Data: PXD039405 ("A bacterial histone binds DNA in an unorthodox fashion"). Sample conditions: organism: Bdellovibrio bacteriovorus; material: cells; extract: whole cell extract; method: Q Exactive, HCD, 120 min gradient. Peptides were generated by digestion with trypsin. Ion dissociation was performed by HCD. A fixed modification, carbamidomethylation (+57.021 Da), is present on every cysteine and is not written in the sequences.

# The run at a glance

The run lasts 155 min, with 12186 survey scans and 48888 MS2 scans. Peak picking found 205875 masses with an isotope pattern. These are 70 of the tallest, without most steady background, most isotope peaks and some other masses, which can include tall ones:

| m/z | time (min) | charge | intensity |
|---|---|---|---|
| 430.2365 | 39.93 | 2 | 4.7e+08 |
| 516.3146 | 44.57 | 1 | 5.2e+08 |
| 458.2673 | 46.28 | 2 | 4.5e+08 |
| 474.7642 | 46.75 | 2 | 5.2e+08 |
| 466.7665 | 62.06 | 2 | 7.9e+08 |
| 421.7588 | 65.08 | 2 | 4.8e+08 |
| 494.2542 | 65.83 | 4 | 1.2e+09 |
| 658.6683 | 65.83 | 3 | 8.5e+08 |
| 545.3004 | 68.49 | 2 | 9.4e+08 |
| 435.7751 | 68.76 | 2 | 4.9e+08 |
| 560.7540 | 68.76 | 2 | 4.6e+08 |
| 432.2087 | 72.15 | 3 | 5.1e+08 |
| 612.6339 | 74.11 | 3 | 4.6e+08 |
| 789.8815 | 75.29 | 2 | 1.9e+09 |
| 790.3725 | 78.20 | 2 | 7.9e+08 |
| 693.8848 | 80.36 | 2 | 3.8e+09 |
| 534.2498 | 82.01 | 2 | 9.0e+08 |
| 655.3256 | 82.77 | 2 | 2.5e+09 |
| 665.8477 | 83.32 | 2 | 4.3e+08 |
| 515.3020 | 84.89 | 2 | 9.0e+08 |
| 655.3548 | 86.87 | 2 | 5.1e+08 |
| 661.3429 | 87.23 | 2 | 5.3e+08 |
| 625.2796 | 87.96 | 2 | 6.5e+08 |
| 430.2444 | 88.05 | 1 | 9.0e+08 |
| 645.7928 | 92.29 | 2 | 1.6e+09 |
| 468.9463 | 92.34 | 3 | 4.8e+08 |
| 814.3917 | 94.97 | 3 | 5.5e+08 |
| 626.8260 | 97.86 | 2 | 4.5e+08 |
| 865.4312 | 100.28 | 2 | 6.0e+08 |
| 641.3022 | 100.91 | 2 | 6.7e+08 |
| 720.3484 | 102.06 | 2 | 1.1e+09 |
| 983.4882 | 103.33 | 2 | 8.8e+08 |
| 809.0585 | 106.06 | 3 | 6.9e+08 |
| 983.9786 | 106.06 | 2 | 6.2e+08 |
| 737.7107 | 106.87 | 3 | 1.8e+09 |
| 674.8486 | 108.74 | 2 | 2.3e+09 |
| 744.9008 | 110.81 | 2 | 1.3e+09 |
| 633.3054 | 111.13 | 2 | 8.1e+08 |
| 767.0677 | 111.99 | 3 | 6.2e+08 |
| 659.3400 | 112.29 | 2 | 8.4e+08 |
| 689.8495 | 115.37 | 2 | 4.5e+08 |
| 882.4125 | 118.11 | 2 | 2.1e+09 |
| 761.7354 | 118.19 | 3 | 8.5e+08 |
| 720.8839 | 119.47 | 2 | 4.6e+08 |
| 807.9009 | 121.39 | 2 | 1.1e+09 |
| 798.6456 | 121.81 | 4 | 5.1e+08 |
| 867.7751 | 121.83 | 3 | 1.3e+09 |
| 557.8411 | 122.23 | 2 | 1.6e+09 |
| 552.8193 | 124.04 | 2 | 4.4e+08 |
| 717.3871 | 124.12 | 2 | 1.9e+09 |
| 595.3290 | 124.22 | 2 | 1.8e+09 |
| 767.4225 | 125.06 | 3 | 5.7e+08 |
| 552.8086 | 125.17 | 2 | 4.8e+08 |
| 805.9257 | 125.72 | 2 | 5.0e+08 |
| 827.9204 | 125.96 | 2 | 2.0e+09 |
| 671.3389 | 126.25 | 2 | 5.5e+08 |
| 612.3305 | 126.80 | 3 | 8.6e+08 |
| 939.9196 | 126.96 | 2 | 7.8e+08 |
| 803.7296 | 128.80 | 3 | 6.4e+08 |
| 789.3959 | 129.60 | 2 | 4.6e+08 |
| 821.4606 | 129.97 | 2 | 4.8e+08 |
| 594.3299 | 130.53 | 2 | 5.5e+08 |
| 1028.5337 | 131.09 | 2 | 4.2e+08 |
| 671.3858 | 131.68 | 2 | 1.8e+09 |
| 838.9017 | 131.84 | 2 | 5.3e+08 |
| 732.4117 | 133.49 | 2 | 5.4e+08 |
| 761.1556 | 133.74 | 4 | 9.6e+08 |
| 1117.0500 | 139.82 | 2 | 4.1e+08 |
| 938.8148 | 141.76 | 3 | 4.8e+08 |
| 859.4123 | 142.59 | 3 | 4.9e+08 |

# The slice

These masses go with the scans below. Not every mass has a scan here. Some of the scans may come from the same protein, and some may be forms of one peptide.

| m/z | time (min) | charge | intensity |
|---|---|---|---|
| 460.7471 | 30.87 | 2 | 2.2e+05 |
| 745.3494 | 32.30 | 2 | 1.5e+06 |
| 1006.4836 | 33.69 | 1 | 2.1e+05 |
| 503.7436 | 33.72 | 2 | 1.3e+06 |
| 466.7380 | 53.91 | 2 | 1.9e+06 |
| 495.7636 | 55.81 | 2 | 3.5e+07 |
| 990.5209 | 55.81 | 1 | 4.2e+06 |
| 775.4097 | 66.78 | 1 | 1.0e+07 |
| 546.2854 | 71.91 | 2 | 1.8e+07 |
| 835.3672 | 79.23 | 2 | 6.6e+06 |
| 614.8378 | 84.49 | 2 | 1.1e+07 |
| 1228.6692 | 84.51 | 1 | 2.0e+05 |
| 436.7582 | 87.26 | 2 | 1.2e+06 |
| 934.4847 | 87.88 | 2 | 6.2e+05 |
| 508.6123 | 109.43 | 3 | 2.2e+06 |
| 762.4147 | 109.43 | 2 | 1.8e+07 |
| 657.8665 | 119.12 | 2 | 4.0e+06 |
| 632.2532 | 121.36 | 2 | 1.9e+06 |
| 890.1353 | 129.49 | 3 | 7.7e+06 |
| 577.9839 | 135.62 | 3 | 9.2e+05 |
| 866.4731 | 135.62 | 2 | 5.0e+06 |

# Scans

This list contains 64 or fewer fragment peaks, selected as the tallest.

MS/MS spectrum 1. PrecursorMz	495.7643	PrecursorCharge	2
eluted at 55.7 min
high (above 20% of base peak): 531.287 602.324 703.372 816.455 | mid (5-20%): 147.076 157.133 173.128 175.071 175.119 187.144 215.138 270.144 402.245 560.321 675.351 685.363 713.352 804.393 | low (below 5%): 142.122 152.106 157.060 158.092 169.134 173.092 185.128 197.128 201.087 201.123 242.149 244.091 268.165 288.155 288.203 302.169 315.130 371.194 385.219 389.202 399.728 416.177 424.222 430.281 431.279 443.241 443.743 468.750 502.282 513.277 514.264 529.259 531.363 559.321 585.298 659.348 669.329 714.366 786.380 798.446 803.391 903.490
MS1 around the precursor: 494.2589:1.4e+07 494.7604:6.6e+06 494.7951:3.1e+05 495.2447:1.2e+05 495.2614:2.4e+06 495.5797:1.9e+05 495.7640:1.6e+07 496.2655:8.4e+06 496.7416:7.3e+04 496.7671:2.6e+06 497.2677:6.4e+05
Likeliest peptide: SSLTAENLR
Match confidence: secure
Alternatives: none
Annotation: 147.076 is a2; 157.060 is b2-H2O; 158.092 is y1-NH3; 173.092 is internal-TA; 173.128 is internal-SL-CO; 175.071 is b2; 175.119 is y1; 187.144 is internal-LT-CO; 197.128 is internal-LT-H2O; 201.087 is internal-AE; 201.123 is internal-SL; 215.138 is internal-LT; 244.091 is internal-EN; 270.144 is b3-H2O; 288.155 is b3; 288.203 is y2; 302.169 is internal-SLT; 315.130 is internal-AEN; 371.194 is b4-H2O; 385.219 is y3-NH3; 389.202 is b4; 399.728 is y7-H2O^2; 402.245 is y3; 416.177 is internal-TAEN; 443.241 is y8-H2O^2; 513.277 is y4-H2O; 514.264 is y4-NH3; 531.287 is y4; 585.298 is y5-NH3; 602.324 is y5; 685.363 is y6-H2O; 703.372 is y6; 798.446 is y7-H2O; 816.455 is y7; 903.490 is y8

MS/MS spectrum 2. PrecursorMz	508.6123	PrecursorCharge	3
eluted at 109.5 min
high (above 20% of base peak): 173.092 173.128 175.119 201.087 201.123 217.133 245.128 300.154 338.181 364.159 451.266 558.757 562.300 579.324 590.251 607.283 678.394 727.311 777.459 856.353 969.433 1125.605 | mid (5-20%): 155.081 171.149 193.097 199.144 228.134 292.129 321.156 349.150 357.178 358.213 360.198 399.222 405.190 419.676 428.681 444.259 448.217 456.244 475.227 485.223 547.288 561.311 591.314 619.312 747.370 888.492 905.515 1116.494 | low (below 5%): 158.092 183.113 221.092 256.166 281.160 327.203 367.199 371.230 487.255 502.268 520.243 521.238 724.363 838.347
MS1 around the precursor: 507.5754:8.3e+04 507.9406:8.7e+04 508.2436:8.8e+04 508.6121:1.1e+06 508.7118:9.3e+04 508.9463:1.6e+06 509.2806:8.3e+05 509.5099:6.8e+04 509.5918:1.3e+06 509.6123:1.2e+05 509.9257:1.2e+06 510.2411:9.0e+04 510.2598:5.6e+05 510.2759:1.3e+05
Likeliest peptide: AEVVGYQVVQIYR
Match confidence: secure
Alternatives: none
Annotation: 158.092 is y1-NH3; 171.149 is internal-VV-CO; 173.092 is a2; 175.119 is y1; 193.097 is internal-GY-CO; 199.144 is internal-VV; 201.087 is b2; 221.092 is internal-GY; 228.134 is internal-QV; 256.166 is internal-VVG; 292.129 is internal-YQ; 300.154 is b3; 321.156 is y2-NH3; 327.203 is internal-QVV; 338.181 is y2; 349.150 is internal-GYQ; 371.230 is a4; 399.222 is b4; 448.217 is internal-VGYQ; 451.266 is y3; 456.244 is b5; 561.311 is y4-H2O; 562.300 is y4-NH3; 579.324 is y4; 591.314 is a6; 619.312 is b6; 678.394 is y5; 747.370 is b7; 777.459 is y6; 888.492 is y7-NH3; 905.515 is y7; 1125.605 is y9

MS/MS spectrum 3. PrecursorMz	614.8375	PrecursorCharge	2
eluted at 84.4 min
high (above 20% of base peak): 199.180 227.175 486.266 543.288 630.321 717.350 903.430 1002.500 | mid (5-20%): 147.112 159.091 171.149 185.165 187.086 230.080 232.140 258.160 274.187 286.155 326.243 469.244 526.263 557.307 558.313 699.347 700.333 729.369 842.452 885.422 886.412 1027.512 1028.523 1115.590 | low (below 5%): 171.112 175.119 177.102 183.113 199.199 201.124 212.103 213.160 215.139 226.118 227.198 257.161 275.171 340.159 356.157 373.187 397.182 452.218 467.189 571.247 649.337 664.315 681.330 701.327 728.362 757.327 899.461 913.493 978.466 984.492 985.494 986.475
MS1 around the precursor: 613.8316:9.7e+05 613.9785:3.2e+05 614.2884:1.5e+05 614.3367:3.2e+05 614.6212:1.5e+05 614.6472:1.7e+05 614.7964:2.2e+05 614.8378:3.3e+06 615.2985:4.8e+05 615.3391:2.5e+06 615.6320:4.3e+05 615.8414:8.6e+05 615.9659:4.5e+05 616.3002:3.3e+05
Likeliest peptide: ILVWSSGPNQK
Match confidence: secure
Alternatives: none
Annotation: 147.112 is y1; 159.091 is Imm-W; 185.165 is internal-LV-CO; 199.180 is a2; 212.103 is internal-PN; 213.160 is internal-LV; 227.175 is b2; 257.161 is y2-H2O; 258.160 is internal-VW-CO; 275.171 is y2; 286.155 is internal-VW; 326.243 is b3; 340.159 is internal-PNQ; 356.157 is internal-SGPN; 373.187 is internal-VWS; 397.182 is internal-GPNQ; 452.218 is y8^2; 469.244 is y4-NH3; 486.266 is y4; 526.263 is y5-NH3; 543.288 is y5; 630.321 is y6; 699.347 is y7-H2O; 717.350 is y7; 885.422 is y8-H2O; 903.430 is y8; 984.492 is y9-H2O; 985.494 is y9-H2O M+1; 1002.500 is y9; 1115.590 is y10

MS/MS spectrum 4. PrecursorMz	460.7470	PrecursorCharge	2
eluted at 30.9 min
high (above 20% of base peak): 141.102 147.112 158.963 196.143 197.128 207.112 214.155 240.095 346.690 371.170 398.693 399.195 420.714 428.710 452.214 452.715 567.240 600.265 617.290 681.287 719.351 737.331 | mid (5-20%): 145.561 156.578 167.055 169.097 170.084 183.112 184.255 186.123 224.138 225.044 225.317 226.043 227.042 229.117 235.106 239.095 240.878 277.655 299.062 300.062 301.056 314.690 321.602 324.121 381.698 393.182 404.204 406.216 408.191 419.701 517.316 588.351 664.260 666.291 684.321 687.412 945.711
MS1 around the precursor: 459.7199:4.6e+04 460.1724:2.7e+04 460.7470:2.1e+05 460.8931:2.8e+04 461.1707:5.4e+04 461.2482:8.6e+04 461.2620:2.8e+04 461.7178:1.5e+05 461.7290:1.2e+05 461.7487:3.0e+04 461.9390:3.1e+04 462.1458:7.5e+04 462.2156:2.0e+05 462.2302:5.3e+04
Likeliest peptide: no peptide assigned

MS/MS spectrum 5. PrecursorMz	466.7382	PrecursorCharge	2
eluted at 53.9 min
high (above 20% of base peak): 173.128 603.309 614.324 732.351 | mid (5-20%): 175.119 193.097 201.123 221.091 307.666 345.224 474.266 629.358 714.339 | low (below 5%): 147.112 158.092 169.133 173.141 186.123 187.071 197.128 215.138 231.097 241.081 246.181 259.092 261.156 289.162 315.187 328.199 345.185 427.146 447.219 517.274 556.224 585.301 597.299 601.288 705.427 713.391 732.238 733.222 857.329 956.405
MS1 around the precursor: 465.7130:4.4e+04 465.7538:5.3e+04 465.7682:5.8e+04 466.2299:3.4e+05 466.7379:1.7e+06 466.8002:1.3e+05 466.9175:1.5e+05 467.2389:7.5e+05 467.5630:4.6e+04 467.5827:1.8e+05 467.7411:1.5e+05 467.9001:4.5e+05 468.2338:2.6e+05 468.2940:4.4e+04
Likeliest peptide: SIEEEGLR
Match confidence: secure
Alternatives: none
Annotation: 158.092 is y1-NH3; 173.128 is a2; 175.119 is y1; 187.071 is internal-EG; 201.123 is b2; 231.097 is internal-EE-CO; 241.081 is internal-EE-H2O; 259.092 is internal-EE; 328.199 is y3-NH3; 345.224 is y3; 474.266 is y4; 585.301 is y5-H2O; 603.309 is y5; 714.339 is y6-H2O; 732.351 is y6

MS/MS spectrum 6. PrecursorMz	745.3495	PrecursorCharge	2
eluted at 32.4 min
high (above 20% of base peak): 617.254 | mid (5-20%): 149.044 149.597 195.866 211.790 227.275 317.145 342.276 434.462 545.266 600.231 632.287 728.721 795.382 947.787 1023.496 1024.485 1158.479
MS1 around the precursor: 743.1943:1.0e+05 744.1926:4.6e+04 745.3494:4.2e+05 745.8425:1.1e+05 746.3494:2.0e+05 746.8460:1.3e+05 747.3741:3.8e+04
Likeliest peptide: unknown

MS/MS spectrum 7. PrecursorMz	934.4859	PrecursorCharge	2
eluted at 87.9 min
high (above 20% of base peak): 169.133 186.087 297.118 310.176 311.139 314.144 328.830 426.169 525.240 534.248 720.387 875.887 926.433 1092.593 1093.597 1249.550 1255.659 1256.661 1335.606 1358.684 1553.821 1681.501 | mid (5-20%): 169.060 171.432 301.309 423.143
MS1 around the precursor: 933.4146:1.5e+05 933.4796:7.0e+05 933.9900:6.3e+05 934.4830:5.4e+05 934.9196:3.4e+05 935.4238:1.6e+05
Likeliest peptide: GQQPVTYGTLTTAASTAAK via the M+2 peak
Match confidence: probable
Alternatives: none
Annotation: 169.060 is b2-NH3; 186.087 is b2; 297.118 is b3-NH3; 314.144 is b3; 720.387 is y8; 1092.593 is y12; 1093.597 is y12 M+1; 1255.659 is y13; 1256.661 is y13 M+1

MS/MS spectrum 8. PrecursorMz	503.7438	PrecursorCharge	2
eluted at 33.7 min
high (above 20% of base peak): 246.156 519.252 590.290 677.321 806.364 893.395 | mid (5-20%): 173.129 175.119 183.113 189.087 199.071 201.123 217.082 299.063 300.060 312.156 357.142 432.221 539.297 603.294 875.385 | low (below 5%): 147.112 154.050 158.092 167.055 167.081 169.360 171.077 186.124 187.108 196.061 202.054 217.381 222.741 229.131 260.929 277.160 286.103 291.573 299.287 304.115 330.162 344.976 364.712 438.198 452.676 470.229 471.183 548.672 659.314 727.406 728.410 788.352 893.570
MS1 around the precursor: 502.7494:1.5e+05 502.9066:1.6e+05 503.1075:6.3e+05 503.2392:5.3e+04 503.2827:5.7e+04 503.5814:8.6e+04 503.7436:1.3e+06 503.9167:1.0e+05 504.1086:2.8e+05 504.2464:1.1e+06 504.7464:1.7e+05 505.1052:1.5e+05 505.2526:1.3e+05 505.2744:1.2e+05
Likeliest peptide: ISESASGEAR
Match confidence: secure
Alternatives: none
Annotation: 158.092 is y1-NH3; 173.129 is a2; 175.119 is y1; 183.113 is b2-H2O; 189.087 is internal-SE-CO; 199.071 is internal-SE-H2O; 201.123 is b2; 217.082 is internal-SE; 229.131 is y2-NH3; 246.156 is y2; 286.103 is internal-SES-H2O; 304.115 is internal-SES; 312.156 is b3-H2O; 432.221 is y4; 438.198 is y9-H2O^2; 470.229 is b5-H2O; 519.252 is y5; 590.290 is y6; 659.314 is y7-H2O; 677.321 is y7; 788.352 is y8-H2O; 806.364 is y8; 875.385 is y9-H2O; 893.395 is y9

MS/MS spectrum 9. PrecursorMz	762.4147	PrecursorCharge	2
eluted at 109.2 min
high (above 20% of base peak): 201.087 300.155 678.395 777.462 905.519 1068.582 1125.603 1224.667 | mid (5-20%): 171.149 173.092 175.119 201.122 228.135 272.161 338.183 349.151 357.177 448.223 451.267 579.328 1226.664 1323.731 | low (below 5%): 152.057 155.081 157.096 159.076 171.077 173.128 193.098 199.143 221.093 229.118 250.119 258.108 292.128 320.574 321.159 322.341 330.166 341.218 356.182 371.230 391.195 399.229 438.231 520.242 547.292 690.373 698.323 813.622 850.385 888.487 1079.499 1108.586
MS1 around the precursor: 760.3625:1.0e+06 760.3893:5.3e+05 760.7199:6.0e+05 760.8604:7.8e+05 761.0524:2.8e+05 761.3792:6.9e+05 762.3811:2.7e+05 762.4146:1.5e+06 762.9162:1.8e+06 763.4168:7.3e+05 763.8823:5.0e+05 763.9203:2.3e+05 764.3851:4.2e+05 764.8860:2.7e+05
The same neutral mass as scan 2, in a different charge state and at about the same time. The peaks in common include that scan's y1, y2, y3, y4, y5, y6, y7 and y9.
Likeliest peptide: AEVVGYQVVQIYR
Match confidence: secure
Alternatives: none
Annotation: 157.096 is internal-VG; 171.149 is internal-VV-CO; 173.092 is a2; 175.119 is y1; 193.098 is internal-GY-CO; 199.143 is internal-VV; 201.087 is b2; 201.122 is internal-EV-CO; 221.093 is internal-GY; 228.135 is internal-QV; 229.118 is internal-EV; 272.161 is a3; 292.128 is internal-YQ; 300.155 is b3; 321.159 is y2-NH3; 338.183 is y2; 341.218 is internal-VQI; 349.151 is internal-GYQ; 391.195 is internal-YQV; 438.231 is b5-H2O; 451.267 is y3; 579.328 is y4; 678.395 is y5; 777.462 is y6; 888.487 is y7-NH3; 905.519 is y7; 1068.582 is y8; 1108.586 is y9-NH3; 1125.603 is y9; 1224.667 is y10; 1323.731 is y11

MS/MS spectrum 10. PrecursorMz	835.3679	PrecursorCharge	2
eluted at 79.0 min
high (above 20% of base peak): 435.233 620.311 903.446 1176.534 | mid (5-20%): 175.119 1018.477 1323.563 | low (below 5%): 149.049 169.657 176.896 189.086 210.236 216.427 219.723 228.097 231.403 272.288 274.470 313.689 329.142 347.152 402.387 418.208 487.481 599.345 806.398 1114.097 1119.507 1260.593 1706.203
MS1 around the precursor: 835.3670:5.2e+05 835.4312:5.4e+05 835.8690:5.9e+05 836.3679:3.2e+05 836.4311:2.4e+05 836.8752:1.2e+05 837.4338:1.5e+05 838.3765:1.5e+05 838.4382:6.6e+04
Likeliest peptide: STGTM[Oxidation]GTDPWGQPYR
Match confidence: secure
Alternatives: none
Annotation: 175.119 is y1; 189.086 is b2; 228.097 is b3-H2O; 329.142 is b4-H2O; 347.152 is b4; 418.208 is y3-NH3; 435.233 is y3; 620.311 is y5; 806.398 is y6; 903.446 is y7; 1018.477 is y8; 1119.507 is y9; 1176.534 is y10; 1323.563 is y11

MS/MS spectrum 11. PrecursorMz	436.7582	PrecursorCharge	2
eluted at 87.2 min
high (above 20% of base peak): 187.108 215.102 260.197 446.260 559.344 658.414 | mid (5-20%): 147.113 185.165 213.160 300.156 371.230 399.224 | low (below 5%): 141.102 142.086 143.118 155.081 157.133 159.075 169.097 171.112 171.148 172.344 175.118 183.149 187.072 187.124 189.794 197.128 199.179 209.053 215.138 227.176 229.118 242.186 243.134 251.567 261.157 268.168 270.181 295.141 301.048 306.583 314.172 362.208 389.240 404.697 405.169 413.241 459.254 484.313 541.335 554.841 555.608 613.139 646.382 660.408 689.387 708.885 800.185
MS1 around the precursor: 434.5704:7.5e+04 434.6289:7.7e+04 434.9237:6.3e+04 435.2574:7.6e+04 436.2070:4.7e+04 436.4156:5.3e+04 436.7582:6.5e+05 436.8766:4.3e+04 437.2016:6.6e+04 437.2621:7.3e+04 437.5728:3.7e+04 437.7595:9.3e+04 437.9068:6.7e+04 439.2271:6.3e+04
Likeliest peptide: DVVIGELK
Match confidence: secure
Alternatives: none
Annotation: 143.118 is internal-IG-CO; 147.113 is y1; 159.075 is internal-GE-CO; 171.112 is internal-IG; 185.165 is internal-VI-CO; 187.072 is internal-GE; 187.108 is a2; 213.160 is internal-VI; 215.102 is b2; 215.138 is internal-EL-CO; 242.186 is y2-H2O; 243.134 is internal-EL; 260.197 is y2; 270.181 is internal-VIG; 300.156 is internal-IGE; 314.172 is b3; 371.230 is y3-H2O; 389.240 is y3; 399.224 is internal-VIGE; 413.241 is internal-IGEL; 446.260 is y4; 541.335 is y5-H2O; 559.344 is y5; 658.414 is y6

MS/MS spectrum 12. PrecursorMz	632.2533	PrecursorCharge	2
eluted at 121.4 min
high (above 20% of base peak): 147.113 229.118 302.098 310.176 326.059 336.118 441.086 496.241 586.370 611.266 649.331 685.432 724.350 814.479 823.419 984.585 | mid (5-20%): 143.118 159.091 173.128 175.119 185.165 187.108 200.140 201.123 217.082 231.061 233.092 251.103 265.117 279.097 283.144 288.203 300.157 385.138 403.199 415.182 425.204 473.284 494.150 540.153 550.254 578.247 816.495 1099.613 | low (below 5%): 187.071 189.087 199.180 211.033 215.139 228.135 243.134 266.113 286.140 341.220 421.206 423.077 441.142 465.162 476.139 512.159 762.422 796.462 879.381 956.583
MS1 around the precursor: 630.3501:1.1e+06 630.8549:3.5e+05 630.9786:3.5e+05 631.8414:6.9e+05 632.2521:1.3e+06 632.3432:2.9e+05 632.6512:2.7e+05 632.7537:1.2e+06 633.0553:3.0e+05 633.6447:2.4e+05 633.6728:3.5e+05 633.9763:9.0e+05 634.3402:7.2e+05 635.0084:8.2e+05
Likeliest peptide: none found
A peptide near this m/z would explain some peaks: YDGIEVLNLAR [z=2] - 175.119 is y1; 279.097 is b2; 336.118 is b3; 473.284 is y4; 578.247 is b5; 586.370 is y5; 685.432 is y6; 814.479 is y7; 984.585 is y9; 1099.613 is y10

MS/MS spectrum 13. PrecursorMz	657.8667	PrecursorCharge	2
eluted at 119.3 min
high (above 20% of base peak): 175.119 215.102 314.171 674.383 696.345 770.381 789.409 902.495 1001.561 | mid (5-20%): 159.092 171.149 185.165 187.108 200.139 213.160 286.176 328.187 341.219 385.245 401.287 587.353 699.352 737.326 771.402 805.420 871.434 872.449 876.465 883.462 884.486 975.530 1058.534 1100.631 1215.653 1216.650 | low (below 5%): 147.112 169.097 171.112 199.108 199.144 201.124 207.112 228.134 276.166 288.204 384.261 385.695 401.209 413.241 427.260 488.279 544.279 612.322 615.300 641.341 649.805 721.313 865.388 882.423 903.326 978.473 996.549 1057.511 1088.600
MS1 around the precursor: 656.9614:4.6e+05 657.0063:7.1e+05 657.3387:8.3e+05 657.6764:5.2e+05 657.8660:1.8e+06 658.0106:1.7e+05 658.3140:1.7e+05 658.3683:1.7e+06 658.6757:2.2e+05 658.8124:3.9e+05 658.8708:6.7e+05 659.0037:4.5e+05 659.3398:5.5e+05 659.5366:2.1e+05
Likeliest peptide: VDVVLDSGELLR
Match confidence: secure
Alternatives: none
Annotation: 171.149 is internal-VV-CO; 175.119 is y1; 185.165 is internal-VL-CO; 187.108 is a2; 199.144 is internal-VV; 213.160 is internal-VL; 215.102 is b2; 286.176 is a3; 288.204 is y2; 314.171 is b3; 328.187 is internal-VLD; 384.261 is y3-NH3; 385.245 is a4; 401.287 is y3; 413.241 is b4; 587.353 is y5; 674.383 is y6; 771.402 is y7-H2O; 789.409 is y7; 884.486 is y8-H2O; 902.495 is y8; 1001.561 is y9; 1100.631 is y10; 1215.653 is y11; 1216.650 is y11 M+1
Probably mixed in: LPTSITDALWTASGGHVSR [z=3] - 612.322 is y6; 699.352 is y7; 871.434 is y9; 1057.511 is y10

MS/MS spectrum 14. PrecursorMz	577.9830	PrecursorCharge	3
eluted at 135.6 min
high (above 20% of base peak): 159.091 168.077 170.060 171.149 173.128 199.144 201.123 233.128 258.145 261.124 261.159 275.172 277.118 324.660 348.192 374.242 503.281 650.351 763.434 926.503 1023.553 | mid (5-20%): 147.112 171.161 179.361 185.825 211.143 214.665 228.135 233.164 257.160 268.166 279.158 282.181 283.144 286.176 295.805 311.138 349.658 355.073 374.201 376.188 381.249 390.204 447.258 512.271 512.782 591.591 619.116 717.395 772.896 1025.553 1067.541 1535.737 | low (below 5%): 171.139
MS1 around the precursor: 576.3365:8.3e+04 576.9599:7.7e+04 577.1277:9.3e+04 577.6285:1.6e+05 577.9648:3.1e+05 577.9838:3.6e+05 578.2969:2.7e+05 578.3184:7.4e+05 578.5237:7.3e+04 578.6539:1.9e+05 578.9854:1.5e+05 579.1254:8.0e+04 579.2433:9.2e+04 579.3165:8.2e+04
Likeliest peptide: VVSLFYPYIFEVQK
Match confidence: secure
Alternatives: none
Annotation: 147.112 is y1; 171.149 is a2; 173.128 is internal-SL-CO; 199.144 is b2; 201.123 is internal-SL; 228.135 is internal-VQ; 233.128 is internal-YP-CO; 233.164 is internal-LF-CO; 257.160 is y2-H2O; 258.145 is y2-NH3; 261.124 is internal-YP; 261.159 is internal-LF; 268.166 is b3-H2O; 275.172 is y2; 277.118 is internal-FE; 283.144 is internal-FY-CO; 286.176 is b3; 311.138 is internal-FY; 348.192 is internal-SLF; 374.242 is y3; 376.188 is internal-FEV; 381.249 is b4-H2O; 390.204 is internal-IFE; 447.258 is internal-VSLF; 503.281 is y4; 512.271 is y8^2; 650.351 is y5; 763.434 is y6; 926.503 is y7; 1023.553 is y8

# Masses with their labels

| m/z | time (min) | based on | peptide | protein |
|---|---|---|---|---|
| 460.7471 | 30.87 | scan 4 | no label | - |
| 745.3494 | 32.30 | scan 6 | no label | - |
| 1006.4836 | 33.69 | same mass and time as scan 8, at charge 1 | ISESASGEAR | hyuB |
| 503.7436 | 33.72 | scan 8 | ISESASGEAR | hyuB |
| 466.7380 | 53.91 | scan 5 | SIEEEGLR | hyuB |
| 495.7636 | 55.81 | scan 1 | SSLTAENLR | Type II secretion system protein GspG C-terminal domain-containing protein (Q6MR74) |
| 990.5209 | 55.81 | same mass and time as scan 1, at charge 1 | SSLTAENLR | Type II secretion system protein GspG C-terminal domain-containing protein (Q6MR74) |
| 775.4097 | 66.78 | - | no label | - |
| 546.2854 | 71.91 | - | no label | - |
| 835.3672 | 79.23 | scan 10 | STGTM[Oxidation]GTDPWGQPYR | Type II secretion system protein GspG C-terminal domain-containing protein (Q6MR74) |
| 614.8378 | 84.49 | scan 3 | ILVWSSGPNQK | Type II secretion system protein GspG C-terminal domain-containing protein (Q6MR74) |
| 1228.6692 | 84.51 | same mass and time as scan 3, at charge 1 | ILVWSSGPNQK | Type II secretion system protein GspG C-terminal domain-containing protein (Q6MR74) |
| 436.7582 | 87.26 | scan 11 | DVVIGELK | TonB C-terminal domain-containing protein (Q6MJI7) |
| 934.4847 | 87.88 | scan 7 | GQQPVTYGTLTTAASTAAK via the M+2 peak | hyuB |
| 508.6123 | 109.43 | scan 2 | AEVVGYQVVQIYR | Type II secretion system protein GspG C-terminal domain-containing protein (Q6MR74) |
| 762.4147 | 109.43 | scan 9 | AEVVGYQVVQIYR | Type II secretion system protein GspG C-terminal domain-containing protein (Q6MR74) |
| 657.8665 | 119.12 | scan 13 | VDVVLDSGELLR | hyuB |
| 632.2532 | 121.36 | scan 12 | no label | - |
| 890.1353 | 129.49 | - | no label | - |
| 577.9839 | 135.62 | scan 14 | VVSLFYPYIFEVQK | TonB C-terminal domain-containing protein (Q6MJI7) |
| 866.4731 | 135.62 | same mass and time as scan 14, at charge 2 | VVSLFYPYIFEVQK | TonB C-terminal domain-containing protein (Q6MJI7) |

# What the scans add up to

- Scans 1, 2, 3, 9 and 10: 4 peptides of Type II secretion system protein GspG C-terminal domain-containing protein (Bd0224, Q6MR74). These scans cover residues 71-83, 108-131 and 146-156 of its 189 residues.
- Scans 5, 7, 8 and 13: 4 peptides of N-methylhydantoinase B (hyuB, Q6MP11). These scans cover residues 34-52, 104-111 and 190-211 of its 466 residues.
- Scans 11 and 14: 2 peptides of TonB C-terminal domain-containing protein (Bd2790, Q6MJI7). These scans cover residues 62-69 and 144-157 of its 161 residues.